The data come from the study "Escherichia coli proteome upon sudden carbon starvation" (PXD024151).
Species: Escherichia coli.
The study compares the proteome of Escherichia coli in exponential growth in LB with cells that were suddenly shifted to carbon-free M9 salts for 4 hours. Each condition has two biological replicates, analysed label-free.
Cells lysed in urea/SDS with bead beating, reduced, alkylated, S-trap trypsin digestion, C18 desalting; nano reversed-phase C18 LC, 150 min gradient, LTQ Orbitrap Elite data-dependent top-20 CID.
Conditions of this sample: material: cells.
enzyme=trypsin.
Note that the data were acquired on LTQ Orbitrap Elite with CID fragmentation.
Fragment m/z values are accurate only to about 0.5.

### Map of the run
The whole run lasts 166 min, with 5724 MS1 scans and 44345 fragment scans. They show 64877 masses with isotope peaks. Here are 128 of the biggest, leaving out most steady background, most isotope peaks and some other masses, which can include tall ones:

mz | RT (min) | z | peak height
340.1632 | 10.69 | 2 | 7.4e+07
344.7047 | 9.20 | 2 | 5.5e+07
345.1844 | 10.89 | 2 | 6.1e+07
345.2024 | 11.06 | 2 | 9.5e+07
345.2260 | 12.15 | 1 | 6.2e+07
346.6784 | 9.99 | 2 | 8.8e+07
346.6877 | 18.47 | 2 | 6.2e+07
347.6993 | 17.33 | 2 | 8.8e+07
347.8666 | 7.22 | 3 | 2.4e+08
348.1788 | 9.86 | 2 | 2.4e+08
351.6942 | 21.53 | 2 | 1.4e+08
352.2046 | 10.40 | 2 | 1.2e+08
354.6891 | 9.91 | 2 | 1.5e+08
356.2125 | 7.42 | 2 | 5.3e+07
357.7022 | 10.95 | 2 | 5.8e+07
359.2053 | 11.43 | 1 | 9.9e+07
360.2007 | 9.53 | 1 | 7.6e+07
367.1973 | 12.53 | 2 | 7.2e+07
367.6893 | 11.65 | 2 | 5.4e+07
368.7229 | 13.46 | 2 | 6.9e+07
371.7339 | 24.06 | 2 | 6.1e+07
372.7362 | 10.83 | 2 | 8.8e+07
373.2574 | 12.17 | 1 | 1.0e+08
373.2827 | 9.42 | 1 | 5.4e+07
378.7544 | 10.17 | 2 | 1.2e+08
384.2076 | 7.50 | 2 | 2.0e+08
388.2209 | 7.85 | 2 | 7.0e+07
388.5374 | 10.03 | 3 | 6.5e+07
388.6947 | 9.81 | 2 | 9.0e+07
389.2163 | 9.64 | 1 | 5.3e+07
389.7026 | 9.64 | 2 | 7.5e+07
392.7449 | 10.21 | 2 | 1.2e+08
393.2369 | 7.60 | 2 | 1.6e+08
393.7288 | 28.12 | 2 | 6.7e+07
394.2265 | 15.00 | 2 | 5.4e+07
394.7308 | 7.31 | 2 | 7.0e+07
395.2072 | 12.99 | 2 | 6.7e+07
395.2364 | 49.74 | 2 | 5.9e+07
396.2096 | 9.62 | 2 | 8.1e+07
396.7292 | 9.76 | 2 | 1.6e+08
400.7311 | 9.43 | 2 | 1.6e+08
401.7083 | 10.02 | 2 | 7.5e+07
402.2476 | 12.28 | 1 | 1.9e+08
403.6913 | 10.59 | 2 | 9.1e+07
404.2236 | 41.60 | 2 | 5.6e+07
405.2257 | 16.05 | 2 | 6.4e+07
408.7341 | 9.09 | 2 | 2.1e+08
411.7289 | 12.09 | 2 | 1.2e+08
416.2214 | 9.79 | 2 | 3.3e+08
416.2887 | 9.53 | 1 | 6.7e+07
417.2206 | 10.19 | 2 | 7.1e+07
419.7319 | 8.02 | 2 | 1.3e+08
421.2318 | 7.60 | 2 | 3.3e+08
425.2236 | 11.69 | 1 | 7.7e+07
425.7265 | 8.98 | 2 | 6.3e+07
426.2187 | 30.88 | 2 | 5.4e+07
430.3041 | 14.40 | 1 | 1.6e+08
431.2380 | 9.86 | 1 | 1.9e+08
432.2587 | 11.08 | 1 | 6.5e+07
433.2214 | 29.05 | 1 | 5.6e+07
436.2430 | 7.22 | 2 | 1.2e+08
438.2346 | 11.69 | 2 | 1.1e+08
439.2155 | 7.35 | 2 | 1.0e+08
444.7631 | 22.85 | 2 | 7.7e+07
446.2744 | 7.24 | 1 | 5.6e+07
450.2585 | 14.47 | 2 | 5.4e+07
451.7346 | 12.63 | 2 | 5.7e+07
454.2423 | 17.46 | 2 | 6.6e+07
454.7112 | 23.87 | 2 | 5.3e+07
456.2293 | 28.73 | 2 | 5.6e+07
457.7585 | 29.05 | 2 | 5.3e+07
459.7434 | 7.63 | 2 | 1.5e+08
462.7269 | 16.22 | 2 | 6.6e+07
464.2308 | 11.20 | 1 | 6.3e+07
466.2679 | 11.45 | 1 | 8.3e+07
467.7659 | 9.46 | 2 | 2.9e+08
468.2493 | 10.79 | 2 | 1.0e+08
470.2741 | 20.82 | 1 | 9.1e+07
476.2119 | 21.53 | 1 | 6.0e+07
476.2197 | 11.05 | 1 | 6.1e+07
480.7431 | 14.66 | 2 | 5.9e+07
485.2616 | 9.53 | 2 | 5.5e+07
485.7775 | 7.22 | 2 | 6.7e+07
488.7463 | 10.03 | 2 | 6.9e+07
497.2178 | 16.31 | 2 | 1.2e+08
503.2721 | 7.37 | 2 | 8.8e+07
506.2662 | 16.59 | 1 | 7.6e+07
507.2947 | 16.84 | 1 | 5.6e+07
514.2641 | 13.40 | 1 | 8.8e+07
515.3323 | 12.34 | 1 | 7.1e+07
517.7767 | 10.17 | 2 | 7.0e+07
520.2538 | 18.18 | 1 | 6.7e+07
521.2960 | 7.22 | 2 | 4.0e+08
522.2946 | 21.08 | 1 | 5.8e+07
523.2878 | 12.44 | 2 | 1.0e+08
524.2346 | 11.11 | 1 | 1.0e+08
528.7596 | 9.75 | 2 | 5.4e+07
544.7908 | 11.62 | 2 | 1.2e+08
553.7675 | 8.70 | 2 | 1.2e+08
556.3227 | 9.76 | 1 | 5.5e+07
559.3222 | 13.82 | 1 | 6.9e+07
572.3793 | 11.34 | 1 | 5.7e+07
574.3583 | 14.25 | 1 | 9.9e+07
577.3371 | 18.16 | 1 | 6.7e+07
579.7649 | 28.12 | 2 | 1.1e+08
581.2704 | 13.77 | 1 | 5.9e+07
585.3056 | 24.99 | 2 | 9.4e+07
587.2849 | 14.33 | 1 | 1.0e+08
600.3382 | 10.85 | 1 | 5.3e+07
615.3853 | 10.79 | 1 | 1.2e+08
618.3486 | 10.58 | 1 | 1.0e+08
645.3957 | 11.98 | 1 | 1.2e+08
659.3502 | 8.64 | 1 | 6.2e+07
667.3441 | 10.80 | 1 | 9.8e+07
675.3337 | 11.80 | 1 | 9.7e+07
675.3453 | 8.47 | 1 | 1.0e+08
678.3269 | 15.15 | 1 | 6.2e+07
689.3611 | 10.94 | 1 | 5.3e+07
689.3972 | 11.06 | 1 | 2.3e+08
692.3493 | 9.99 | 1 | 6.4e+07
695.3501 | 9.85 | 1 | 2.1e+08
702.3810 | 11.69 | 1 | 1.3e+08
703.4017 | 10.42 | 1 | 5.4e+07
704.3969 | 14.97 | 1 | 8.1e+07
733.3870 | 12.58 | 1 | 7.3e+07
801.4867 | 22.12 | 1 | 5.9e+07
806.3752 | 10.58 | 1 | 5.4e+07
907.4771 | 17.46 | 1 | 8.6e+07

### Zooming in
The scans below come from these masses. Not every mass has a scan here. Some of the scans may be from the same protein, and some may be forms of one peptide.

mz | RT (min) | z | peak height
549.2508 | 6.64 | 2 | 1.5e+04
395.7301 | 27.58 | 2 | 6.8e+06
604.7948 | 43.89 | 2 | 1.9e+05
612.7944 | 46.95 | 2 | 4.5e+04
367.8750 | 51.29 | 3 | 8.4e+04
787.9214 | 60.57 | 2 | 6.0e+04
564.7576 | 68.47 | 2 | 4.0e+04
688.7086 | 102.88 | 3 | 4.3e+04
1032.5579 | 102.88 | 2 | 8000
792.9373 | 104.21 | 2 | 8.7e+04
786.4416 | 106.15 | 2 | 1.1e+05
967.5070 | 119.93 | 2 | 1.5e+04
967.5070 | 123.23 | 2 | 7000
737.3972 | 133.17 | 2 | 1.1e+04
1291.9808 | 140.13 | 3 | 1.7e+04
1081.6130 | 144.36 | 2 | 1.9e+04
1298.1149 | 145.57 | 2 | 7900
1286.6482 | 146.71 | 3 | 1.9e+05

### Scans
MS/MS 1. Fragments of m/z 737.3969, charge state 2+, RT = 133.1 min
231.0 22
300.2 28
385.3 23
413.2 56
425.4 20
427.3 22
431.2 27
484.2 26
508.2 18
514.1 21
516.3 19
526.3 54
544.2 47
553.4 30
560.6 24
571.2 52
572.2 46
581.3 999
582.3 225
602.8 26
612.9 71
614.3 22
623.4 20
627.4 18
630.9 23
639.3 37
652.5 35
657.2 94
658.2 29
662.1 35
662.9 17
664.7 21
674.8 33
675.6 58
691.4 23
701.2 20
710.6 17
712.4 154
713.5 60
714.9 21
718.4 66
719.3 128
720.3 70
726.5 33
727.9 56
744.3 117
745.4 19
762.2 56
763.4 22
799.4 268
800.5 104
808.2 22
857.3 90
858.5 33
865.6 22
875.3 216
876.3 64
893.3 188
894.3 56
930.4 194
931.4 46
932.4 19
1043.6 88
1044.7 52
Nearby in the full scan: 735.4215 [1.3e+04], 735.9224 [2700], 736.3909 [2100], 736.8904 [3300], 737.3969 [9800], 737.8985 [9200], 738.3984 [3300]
Fragment ions:
484.2  y(4)
581.3  y(5)
712.4  y(6)
799.4  y(7)
930.4  y(8)
1043.6  y(9)
231.0  b(2)
431.2  b(4)
544.2  b(5)
762.2  b(7)
893.3  b(8)
300.2  b(3)-H2O
413.2  b(4)-H2O
526.3  b(5)-H2O
657.2  b(6)-H2O
744.3  b(7)-H2O
875.3  b(8)-H2O
516.3  a(5)
582.3  y(5) 13C
658.2  b(6)-H2O 13C
713.5  y(6) 13C
745.4  b(7)-H2O 13C
763.4  b(7) 13C
800.5  y(7) 13C
876.3  b(8)-H2O 13C
894.3  b(8) 13C
931.4  y(8) 13C
1044.7  y(9) 13C
Shortlist:
1) TESILMSMPPLVR, 0.99

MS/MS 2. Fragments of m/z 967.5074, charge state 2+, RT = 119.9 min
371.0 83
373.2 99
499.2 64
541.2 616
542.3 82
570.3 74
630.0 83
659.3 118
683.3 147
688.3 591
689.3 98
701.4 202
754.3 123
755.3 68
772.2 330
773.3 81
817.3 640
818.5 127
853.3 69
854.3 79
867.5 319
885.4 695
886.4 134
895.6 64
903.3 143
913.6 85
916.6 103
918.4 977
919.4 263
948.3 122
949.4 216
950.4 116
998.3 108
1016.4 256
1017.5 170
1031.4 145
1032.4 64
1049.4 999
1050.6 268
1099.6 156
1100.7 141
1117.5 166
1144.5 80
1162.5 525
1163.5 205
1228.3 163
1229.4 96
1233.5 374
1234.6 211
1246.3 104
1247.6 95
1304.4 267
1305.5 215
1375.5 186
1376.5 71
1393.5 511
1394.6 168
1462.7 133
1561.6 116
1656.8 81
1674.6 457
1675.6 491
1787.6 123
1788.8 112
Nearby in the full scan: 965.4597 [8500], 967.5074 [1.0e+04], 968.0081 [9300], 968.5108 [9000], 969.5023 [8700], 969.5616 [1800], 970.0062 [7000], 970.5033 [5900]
Fragment ions:
373.2  y(3)
541.2  y(5)
688.3  y(6)
817.3  y(7)
918.4  y(8)
1049.4  y(9)
1162.5  y(10)
1233.5  y(11)
1304.4  y(12)
1462.7  y(14)
701.4  b(8)
772.2  b(9)
885.4  b(10)
1016.4  b(11)
1117.5  b(12)
1246.3  b(13)
1393.5  b(14)
1561.6  b(16)
1674.6  b(17)
1031.4  y(9)-H2O
1144.5  y(10)-H2O
683.3  b(8)-H2O
754.3  b(9)-H2O
998.3  b(11)-H2O
1656.8  b(17)-H2O
1375.5  b(14)-H2O or y(13)
542.3  y(5) 13C
689.3  y(6) 13C
773.3  b(9) 13C
818.5  y(7) 13C
886.4  b(10) 13C
919.4  y(8) 13C
1017.5  b(11) 13C
1050.6  y(9) 13C
1163.5  y(10) 13C
1234.6  y(11) 13C
1305.5  y(12) 13C
1394.6  b(14) 13C
1675.6  b(17) 13C
Shortlist:
1) ITDAASAAALMTEM[Oxidation]PAIIK, 0.99

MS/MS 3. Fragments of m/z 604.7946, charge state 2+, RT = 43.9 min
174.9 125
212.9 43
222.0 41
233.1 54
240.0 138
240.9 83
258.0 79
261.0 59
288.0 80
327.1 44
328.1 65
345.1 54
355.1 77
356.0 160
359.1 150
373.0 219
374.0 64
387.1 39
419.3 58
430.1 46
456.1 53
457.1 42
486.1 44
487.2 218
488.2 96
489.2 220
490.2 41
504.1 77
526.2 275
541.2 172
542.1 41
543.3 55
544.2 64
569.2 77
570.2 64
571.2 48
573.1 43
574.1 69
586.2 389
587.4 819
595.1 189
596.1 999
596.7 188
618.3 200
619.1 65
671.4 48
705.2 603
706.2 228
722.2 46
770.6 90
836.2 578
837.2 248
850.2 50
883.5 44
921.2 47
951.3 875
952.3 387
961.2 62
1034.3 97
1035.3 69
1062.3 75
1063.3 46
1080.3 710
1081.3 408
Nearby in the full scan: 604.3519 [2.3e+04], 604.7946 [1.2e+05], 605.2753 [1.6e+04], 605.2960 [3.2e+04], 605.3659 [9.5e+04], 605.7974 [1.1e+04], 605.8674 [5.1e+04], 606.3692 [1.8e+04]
Fragment ions:
174.9  y(1)
288.0  y(2)
359.1  y(3)
487.2  y(4)
618.3  y(5)
705.2  y(6)
836.2  y(7)
951.3  y(8)
1080.3  y(9)
258.0  b(2)
373.0  b(3)
504.1  b(4)
722.2  b(6)
850.2  b(7)
921.2  b(8)
1034.3  b(9)
1062.3  y(9)-H2O
240.0  b(2)-H2O
355.1  b(3)-H2O
356.0  b(3)-NH3
486.1  b(4)-H2O
573.1  b(5)-H2O
574.1  b(5)-NH3
345.1  a(3)
596.1  parent-H2O²⁺
374.0  b(3) 13C
488.2  y(4) 13C
619.1  y(5) 13C
706.2  y(6) 13C
837.2  y(7) 13C
952.3  y(8) 13C
1035.3  b(9) 13C
1081.3  y(9) 13C
Shortlist:
1) KEDMSMQAIR, 0.99

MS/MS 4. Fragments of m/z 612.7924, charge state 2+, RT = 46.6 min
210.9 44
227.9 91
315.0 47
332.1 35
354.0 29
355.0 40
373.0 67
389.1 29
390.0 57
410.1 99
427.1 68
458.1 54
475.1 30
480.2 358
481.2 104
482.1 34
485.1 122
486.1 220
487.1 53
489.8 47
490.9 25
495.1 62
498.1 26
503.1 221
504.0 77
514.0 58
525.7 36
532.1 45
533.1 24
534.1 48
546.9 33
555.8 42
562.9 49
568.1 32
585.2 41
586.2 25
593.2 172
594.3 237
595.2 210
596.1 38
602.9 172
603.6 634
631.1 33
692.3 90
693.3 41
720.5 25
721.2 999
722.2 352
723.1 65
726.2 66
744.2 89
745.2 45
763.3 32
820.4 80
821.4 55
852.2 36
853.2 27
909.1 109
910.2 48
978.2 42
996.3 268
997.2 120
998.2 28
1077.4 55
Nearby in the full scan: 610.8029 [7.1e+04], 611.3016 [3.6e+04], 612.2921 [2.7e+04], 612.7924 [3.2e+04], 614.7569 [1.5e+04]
Fragment ions:
332.1  y(3)
495.1  y(4)
721.2  y(6)
852.2  y(7)
909.1  y(8)
996.3  y(9)
227.9  b(2)
503.1  b(5)
1077.4  b(10)
978.2  y(9)-H2O
210.9  b(2)-NH3
354.0  b(4)-H2O
355.0  b(4)-NH3
485.1  b(5)-H2O
486.1  b(5)-NH3
475.1  a(5)
602.9  parent-H2O²⁺
487.1  b(5)-NH3 13C
504.0  b(5) 13C
722.2  y(6) 13C
910.2  y(8) 13C
997.2  y(9) 13C
Shortlist:
1) LNSGMPEYGQK at M+1, 0.90

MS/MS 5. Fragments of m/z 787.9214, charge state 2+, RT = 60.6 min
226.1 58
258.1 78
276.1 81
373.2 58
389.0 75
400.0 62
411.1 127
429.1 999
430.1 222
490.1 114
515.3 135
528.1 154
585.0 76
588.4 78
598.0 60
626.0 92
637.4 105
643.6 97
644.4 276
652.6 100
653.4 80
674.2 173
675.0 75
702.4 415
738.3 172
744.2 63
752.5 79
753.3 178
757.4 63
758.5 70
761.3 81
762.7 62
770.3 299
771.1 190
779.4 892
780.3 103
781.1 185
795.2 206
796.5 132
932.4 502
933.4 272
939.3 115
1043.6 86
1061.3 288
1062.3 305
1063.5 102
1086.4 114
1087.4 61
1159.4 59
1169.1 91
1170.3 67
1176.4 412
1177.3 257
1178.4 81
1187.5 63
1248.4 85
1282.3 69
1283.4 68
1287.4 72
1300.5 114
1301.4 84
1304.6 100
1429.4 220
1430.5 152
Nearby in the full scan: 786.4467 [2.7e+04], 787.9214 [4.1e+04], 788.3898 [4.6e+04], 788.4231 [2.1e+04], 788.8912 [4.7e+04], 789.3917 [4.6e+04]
Fragment ions:
373.2  y(3)
1176.4  y(10)
674.2  y(12)²⁺
738.3  y(13)²⁺
1043.6  y(9)-H2O
1177.3  y(10) 13C
Shortlist:
1) VEVADTNESKELLK, 0.40
2) something unlisted, 0.60

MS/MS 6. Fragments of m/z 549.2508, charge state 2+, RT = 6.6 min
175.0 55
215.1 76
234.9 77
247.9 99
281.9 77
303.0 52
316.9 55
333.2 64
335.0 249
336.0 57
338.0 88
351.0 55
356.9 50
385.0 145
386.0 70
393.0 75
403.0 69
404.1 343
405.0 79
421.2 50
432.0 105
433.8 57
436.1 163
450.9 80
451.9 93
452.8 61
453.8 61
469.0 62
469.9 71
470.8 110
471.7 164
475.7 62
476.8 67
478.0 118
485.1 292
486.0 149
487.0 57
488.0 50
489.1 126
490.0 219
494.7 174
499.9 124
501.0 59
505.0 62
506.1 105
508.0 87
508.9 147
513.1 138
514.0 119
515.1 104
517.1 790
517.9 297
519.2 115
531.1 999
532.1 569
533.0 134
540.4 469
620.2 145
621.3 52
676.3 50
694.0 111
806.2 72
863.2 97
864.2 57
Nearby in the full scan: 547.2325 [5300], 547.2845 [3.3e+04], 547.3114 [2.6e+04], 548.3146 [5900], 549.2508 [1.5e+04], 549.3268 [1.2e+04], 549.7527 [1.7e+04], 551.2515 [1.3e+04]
Fragment ions:
303.0  y(2)
404.1  y(3)
519.2  y(4)
620.2  y(5)
806.2  y(7)
863.2  y(8)
432.0  y(8)²⁺
475.7  y(9)²⁺
234.9  b(2)
478.0  b(5)
694.0  b(7)
540.4  parent-H2O²⁺
405.0  y(3) 13C
621.3  y(5) 13C
864.2  y(8) 13C
Shortlist:
1) M[Oxidation]SGGETDTRK, 0.99

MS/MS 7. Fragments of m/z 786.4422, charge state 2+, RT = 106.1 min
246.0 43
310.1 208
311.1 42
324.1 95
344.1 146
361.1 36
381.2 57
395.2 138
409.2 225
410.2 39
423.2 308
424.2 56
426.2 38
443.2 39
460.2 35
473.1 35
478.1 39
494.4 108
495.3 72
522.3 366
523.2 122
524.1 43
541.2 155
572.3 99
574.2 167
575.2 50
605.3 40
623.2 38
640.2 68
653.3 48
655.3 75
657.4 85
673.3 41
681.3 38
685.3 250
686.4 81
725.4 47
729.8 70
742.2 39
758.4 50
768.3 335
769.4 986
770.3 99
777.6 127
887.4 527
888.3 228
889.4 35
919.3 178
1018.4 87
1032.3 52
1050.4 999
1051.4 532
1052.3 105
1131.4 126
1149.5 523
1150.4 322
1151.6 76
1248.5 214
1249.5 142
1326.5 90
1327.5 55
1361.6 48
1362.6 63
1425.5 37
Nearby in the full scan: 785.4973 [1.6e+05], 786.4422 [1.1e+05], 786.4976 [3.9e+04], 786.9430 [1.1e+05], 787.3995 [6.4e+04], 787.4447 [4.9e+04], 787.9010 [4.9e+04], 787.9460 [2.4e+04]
Fragment ions:
246.0  y(2)
361.1  y(3)
460.2  y(4)
574.2  y(5)
887.4  y(8)
1050.4  y(9)
1149.5  y(10)
1248.5  y(11)
1361.6  y(12)
681.3  y(12)²⁺
729.8  y(13)²⁺
324.1  b(3)
423.2  b(4)
522.3  b(5)
685.3  b(6)
1326.5  b(12)
344.1  y(3)-NH3
443.2  y(4)-NH3
1131.4  y(10)-H2O
395.2  a(4)
494.4  a(5)
657.4  a(6)
758.4  a(7)
768.3  b(7)-H2O or y(7)-H2O
777.6  parent-H2O²⁺
424.2  b(4) 13C
523.2  b(5) 13C
686.4  b(6) 13C
888.3  y(8) 13C
1051.4  y(9) 13C
1150.4  y(10) 13C
1249.5  y(11) 13C
1327.5  b(12) 13C
Shortlist:
1) LPIVVYTPDNVDVK, 0.99

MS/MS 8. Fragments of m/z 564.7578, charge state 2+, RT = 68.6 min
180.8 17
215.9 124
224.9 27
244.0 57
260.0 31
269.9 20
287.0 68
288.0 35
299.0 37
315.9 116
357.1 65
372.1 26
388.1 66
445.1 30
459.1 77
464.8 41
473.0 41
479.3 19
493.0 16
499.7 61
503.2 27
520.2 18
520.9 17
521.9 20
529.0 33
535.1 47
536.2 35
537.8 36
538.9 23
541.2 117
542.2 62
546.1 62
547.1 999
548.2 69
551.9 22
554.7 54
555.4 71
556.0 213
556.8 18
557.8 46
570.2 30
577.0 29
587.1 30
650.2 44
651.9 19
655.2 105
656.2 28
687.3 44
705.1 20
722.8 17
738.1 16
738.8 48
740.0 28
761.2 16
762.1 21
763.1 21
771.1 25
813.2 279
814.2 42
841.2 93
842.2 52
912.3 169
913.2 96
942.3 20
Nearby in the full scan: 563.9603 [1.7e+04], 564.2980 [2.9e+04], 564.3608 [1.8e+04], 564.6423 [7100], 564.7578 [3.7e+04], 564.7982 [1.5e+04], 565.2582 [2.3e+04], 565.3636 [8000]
Fragment ions:
244.0  y(2)
372.1  y(3)
535.1  y(4)
650.2  y(5)
813.2  y(6)
315.9  b(2)
814.2  y(6) 13C
Shortlist:
1) WEYDYQPK, 0.99

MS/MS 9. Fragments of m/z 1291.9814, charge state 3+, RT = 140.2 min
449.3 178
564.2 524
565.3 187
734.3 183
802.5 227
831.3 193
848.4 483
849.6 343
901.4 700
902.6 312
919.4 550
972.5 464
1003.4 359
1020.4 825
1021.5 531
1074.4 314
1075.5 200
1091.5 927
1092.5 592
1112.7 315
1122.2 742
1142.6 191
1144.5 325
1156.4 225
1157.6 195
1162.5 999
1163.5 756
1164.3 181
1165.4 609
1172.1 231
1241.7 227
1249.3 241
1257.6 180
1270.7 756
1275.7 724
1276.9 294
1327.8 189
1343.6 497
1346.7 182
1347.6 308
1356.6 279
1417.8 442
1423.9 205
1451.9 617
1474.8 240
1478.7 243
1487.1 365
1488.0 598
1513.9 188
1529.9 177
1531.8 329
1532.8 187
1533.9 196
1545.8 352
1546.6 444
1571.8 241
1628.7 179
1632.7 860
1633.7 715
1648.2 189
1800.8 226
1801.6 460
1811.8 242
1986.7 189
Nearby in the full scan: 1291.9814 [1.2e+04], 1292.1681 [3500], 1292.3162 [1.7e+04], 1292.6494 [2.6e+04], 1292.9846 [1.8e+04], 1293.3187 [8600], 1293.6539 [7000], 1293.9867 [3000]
Fragment ions:
449.3  y(4)
564.2  y(5)
734.3  y(7)
848.4  y(8)
919.4  y(9)
1020.4  y(10)
1091.5  y(11)
1162.5  y(12)
1275.7  y(13)
1346.7  y(14)
1474.8  y(15)
1531.8  y(16)
1165.4  y(24)²⁺
1451.9  y(29)²⁺
1487.1  y(30)²⁺
802.5  b(8)
901.4  b(9)
972.5  b(10)
1270.7  b(13)
1417.8  b(14)
1545.8  b(15)
1632.7  b(16)
1800.8  b(18)
1172.1  b(23)²⁺
1356.6  b(27)²⁺
1513.9  b(31)²⁺
831.3  y(8)-NH3
1003.4  y(10)-NH3
1074.4  y(11)-NH3
1257.6  y(13)-H2O
1648.2  y(33)-H2O²⁺
1347.6  b(27)-H2O²⁺
565.3  y(5) 13C
902.6  b(9) 13C
1021.5  y(10) 13C
1075.5  y(11)-NH3 13C
1092.5  y(11) 13C
1163.5  y(12) 13C
1532.8  y(16) 13C
1633.7  b(16) 13C
Shortlist:
1) FAGDLGQLVAGQIM[Oxidation]QSPAGQTQQGQALAATANGIDSNTK, 0.99

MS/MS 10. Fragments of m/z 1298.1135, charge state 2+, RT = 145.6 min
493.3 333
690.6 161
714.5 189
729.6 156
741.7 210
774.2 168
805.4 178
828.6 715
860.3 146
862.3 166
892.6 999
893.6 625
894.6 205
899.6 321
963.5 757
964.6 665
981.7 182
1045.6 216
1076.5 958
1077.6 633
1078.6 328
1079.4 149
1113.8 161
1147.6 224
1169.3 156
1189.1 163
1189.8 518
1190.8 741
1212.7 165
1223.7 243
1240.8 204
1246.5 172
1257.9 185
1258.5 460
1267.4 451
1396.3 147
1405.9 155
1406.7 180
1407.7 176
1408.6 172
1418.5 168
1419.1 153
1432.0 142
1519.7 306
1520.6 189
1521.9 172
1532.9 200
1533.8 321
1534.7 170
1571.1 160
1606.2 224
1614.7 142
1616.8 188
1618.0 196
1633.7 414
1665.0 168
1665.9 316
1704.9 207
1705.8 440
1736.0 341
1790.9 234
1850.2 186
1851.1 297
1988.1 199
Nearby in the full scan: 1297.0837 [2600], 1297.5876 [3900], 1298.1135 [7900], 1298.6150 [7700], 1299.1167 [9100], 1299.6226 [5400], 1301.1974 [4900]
Fragment ions:
690.6  y(6)
805.4  y(7)
892.6  y(8)
963.5  y(9)
1076.5  y(10)
1189.8  y(11)
1532.9  y(14)
1406.7  b(13)
1519.7  b(14)
1790.9  b(17)
1045.6  b(10)-H2O
1614.7  b(15)-H2O
893.6  y(8) 13C
1077.6  y(10) 13C
1407.7  b(13) 13C
1520.6  b(14) 13C
Shortlist:
1) AEAVC[Carbamidomethyl]SQDAMDDIILASDVVM[Oxidation]VAR, 0.90

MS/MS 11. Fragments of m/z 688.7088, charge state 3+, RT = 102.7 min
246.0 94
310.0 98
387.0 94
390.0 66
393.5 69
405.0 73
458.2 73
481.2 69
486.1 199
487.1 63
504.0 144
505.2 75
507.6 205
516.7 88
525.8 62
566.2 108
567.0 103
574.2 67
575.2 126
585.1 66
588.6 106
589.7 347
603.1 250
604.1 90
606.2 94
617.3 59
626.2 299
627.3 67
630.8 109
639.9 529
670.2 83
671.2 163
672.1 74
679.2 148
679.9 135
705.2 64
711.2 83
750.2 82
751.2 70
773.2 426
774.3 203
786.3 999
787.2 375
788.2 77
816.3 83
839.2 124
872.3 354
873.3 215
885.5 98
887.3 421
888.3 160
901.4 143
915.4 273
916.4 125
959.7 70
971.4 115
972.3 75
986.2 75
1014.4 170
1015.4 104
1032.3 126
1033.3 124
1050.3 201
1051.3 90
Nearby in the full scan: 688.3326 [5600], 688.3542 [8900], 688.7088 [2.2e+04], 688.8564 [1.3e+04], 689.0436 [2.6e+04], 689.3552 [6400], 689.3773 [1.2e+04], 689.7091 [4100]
Against scan 7, this peptide measures about 492.23 Da heavier. Recurring here: scan 7's y(2), y(5), y(8) and y(9). Moved by the same mass: that scan's b(3) to 816.3 (b(7) here), b(4) to 915.4 (b(8) here), b(5) to 1014.4 (b(9) here).
Fragment ions:
246.0  y(2)
574.2  y(5)
786.3  y(7)
393.5  y(7)²⁺
887.3  y(8)
1050.3  y(9)
525.8  y(9)²⁺
575.2  y(10)²⁺
606.2  b(5)
816.3  b(7)
915.4  b(8)
458.2  b(8)²⁺
1014.4  b(9)
507.6  b(9)²⁺
589.7  b(10)²⁺
639.9  b(11)²⁺
671.2  y(6)-H2O
1032.3  y(9)-H2O
566.2  y(10)-H2O²⁺
630.8  b(11)-H2O²⁺
679.2  b(12)-H2O²⁺
672.1  y(6)-H2O 13C
787.2  y(7) 13C
888.3  y(8) 13C
916.4  b(8) 13C
1015.4  b(9) 13C
1051.3  y(9) 13C
Shortlist:
1) YNSKLPIVVYTPDNVDVK, 0.99

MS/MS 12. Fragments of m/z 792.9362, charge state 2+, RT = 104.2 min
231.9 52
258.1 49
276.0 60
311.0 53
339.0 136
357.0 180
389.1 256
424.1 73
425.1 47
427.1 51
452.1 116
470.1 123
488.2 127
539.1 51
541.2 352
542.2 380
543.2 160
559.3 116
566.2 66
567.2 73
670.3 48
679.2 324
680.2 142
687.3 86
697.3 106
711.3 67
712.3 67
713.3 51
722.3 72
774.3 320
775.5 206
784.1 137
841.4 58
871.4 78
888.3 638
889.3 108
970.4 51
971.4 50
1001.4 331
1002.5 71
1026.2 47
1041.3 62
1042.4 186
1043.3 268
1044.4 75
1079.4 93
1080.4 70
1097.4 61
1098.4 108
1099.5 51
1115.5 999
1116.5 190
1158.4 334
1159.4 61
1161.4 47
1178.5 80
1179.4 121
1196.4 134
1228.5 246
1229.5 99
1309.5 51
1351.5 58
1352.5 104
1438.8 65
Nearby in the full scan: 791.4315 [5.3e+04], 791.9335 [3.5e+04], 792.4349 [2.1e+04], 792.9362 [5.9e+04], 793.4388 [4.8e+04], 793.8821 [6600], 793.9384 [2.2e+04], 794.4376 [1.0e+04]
Fragment ions:
276.0  y(2)
389.1  y(3)
488.2  y(4)
559.3  y(5)
687.3  y(6)
774.3  y(7)
888.3  y(8)
1001.4  y(9)
1115.5  y(10)
1228.5  y(11)
357.0  b(3)
470.1  b(4)
697.3  b(6)
1097.4  b(10)
1196.4  b(11)
1309.5  b(12)
258.1  y(2)-H2O
541.2  y(5)-H2O
542.2  y(5)-NH3
670.3  y(6)-NH3
871.4  y(8)-NH3
1098.4  y(10)-NH3
339.0  b(3)-H2O
452.1  b(4)-H2O
566.2  b(5)-H2O
567.2  b(5)-NH3
679.2  b(6)-H2O
1079.4  b(10)-H2O
1178.5  b(11)-H2O
1179.4  b(11)-NH3
784.1  parent-H2O²⁺
543.2  y(5)-NH3 13C
775.5  y(7) 13C
889.3  y(8) 13C
1002.5  y(9) 13C
1099.5  y(10)-NH3 13C
1116.5  y(10) 13C
1229.5  y(11) 13C
Shortlist:
1) ENLINLNSQAVLEK, 0.99

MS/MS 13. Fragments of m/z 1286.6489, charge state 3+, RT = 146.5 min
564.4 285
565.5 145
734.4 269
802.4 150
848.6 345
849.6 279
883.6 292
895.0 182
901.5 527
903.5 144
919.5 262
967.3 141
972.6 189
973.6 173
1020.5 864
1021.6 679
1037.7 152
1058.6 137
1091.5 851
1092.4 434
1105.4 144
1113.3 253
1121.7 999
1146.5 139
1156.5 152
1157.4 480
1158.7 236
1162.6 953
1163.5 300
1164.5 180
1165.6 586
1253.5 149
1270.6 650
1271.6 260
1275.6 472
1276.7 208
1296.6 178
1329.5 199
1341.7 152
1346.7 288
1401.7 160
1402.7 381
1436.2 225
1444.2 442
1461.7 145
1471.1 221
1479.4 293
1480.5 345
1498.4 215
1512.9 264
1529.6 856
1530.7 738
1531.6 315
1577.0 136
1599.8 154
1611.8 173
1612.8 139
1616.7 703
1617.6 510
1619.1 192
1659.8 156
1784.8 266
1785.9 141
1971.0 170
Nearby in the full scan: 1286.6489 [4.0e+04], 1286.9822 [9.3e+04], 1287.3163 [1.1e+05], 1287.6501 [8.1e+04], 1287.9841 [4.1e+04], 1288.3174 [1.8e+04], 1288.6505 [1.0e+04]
Compared with scan 9, the neutral mass is about 16.00 Da lighter. Shared peaks include that scan's y(7), y(8), y(9), y(10), y(11), y(12), y(13) and y(14). Moved by the same mass, divided by the ion's charge: that scan's b(14) to 1401.7, b(15) to 1529.6, b(16) to 1616.7, b(18) to 1784.8, y(29)²⁺ to 1444.2.
Fragment ions:
734.4  y(7)
848.6  y(8)
919.5  y(9)
1020.5  y(10)
1091.5  y(11)
1162.6  y(12)
1275.6  y(13)
1346.7  y(14)
1659.8  y(17)
1037.7  y(21)²⁺
1121.7  y(23)²⁺
1444.2  y(29)²⁺
1479.4  y(30)²⁺
802.4  b(8)
901.5  b(9)
972.6  b(10)
1270.6  b(13)
1401.7  b(14)
1529.6  b(15)
1616.7  b(16)
1784.8  b(18)
1599.8  b(16)-NH3
1021.6  y(10) 13C
1092.4  y(11) 13C
1163.5  y(12) 13C
1271.6  b(13) 13C
1276.7  y(13) 13C
1530.7  b(15) 13C
1617.6  b(16) 13C
1785.9  b(18) 13C
Shortlist:
1) FAGDLGQLVAGQIMQSPAGQTQQGQALAATANGIDSNTK, 0.99

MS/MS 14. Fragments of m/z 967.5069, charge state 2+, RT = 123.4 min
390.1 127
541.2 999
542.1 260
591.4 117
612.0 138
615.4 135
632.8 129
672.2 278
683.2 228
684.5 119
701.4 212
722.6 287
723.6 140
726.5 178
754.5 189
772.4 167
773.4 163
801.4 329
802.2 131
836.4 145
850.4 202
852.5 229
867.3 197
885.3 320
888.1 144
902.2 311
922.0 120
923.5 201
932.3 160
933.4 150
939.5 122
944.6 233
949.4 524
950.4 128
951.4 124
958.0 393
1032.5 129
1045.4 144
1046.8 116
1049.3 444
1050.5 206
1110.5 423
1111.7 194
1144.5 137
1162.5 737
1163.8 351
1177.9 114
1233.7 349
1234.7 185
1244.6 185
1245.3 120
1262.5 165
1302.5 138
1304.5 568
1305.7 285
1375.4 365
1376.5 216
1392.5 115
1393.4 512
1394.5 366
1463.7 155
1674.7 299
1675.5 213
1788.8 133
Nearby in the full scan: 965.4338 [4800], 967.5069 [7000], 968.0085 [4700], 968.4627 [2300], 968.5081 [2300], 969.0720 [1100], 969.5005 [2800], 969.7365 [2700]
The same precursor as scan 2, but 3 min later. A modification may sit on another residue here, which would move the fragments between the two sites. Shared peaks include scan 2's b(10), b(14), b(17), y(5), y(9), y(10), y(11) and y(12).
Fragment ions:
541.2  y(5)
672.2  y(6)
801.4  y(7)
902.2  y(8)
1049.3  y(9)
1162.5  y(10)
1233.7  y(11)
1304.5  y(12)
1375.4  y(13)
772.4  b(9)
885.3  b(10)
1032.5  b(11)
1262.5  b(13)
1393.4  b(14)
1674.7  b(17)
1144.5  y(10)-H2O
612.0  b(7)-H2O
683.2  b(8)-H2O
867.3  b(10)-H2O
958.0  parent-H2O²⁺
542.1  y(5) 13C
802.2  y(7) 13C
1050.5  y(9) 13C
1234.7  y(11) 13C
1305.7  y(12) 13C
1376.5  y(13) 13C
1394.5  b(14) 13C
1675.5  b(17) 13C
Shortlist:
1) ITDAASAAALM[Oxidation]TEMPAIIK, 0.99

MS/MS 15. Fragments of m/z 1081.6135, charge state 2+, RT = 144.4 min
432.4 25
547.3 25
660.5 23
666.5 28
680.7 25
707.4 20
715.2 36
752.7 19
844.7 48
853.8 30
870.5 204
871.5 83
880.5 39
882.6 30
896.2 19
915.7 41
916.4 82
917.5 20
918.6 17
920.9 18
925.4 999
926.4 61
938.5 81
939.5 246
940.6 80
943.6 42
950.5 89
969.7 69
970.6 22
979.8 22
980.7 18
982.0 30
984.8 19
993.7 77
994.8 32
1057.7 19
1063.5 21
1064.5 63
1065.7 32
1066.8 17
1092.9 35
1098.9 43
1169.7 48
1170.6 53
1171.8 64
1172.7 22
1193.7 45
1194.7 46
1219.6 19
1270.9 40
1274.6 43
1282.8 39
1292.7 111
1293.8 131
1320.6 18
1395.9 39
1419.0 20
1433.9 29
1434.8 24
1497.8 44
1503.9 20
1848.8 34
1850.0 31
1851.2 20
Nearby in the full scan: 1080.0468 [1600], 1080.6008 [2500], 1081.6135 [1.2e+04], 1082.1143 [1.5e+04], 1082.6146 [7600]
Fragment ions:
432.4  y(4)
660.5  y(6)
870.5  y(8)
969.7  y(9)
1169.7  y(11)
1282.8  y(12)
1395.9  y(13)
925.4  y(18)²⁺
666.5  b(7)
880.5  b(9)
993.7  b(10)
1064.5  b(11)
1193.7  b(12)
1292.7  b(13)
1274.6  b(13)-H2O
916.4  y(18)-H2O²⁺ or y(18)-NH3²⁺
871.5  y(8) 13C
970.6  y(9) 13C
994.8  b(10) 13C
1065.7  b(11) 13C
Shortlist:
1) SIIPPGTTLLAEVPLLDNNGK, 0.99

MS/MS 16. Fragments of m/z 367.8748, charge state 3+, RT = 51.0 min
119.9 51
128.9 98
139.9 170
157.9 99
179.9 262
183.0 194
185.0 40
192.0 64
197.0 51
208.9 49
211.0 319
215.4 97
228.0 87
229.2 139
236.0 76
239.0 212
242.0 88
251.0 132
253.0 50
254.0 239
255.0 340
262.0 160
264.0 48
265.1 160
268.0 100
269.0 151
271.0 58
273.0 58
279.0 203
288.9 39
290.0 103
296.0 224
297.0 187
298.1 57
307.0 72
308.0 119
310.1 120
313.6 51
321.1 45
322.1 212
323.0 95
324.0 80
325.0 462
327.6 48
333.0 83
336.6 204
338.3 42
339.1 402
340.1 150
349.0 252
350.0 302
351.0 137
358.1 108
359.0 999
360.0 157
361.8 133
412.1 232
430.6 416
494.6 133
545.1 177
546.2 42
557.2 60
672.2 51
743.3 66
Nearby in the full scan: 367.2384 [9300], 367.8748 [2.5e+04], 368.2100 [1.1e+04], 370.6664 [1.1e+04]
Fragment ions:
262.0  y(2)
359.0  y(3)
545.1  y(5)
273.0  y(5)²⁺
430.6  y(8)²⁺
494.6  y(9)²⁺
242.0  b(2)
557.2  b(5)
279.0  b(5)²⁺
672.2  b(6)
336.6  b(6)²⁺
743.3  b(7)
361.8  parent-H2O³⁺
119.9  F immonium
360.0  y(3) 13C
546.2  y(5) 13C
Shortlist:
1) LKFPADAPSR, 0.99

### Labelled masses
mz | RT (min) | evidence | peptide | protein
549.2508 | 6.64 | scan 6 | M[Oxidation]SGGETDTRK | hemG
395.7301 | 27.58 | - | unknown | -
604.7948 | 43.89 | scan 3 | KEDMSMQAIR | mltA
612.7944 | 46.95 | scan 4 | LNSGMPEYGQK at M+1 | pqqU
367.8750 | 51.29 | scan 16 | LKFPADAPSR | rlmM
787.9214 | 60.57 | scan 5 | VEVADTNESKELLK (only a guess) | rlmM, if the peptide is right
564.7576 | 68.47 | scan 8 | WEYDYQPK | hemF
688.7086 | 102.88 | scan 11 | YNSKLPIVVYTPDNVDVK | eco
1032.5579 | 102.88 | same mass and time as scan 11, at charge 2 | YNSKLPIVVYTPDNVDVK | eco
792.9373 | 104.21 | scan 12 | ENLINLNSQAVLEK | waaC
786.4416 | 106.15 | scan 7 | LPIVVYTPDNVDVK | eco
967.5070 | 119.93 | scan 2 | ITDAASAAALMTEM[Oxidation]PAIIK | yffB
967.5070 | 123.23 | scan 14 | ITDAASAAALM[Oxidation]TEMPAIIK | yffB
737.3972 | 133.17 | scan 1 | TESILMSMPPLVR | hemF
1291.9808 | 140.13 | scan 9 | FAGDLGQLVAGQIM[Oxidation]QSPAGQTQQGQALAATANGIDSNTK | fadL
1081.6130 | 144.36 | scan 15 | SIIPPGTTLLAEVPLLDNNGK | mltA
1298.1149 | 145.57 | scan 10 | AEAVC[Carbamidomethyl]SQDAMDDIILASDVVM[Oxidation]VAR | pykA
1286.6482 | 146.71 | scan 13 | FAGDLGQLVAGQIMQSPAGQTQQGQALAATANGIDSNTK | fadL

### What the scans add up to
- Scans 1 and 8: 2 peptides of Oxygen-dependent coproporphyrinogen-III oxidase (hemF, Q8XBI4). These scans cover residues 261-281 of its 299 residues.
- Scans 3 and 15: 2 peptides of Membrane-bound lytic murein transglycosylase A (mltA, P0A936). These scans cover residues 223-232 and 283-303 of its 365 residues.
- Scans 7 and 11: 2 peptides of Ecotin (eco, P23827). These scans cover residues 129-146 of its 162 residues.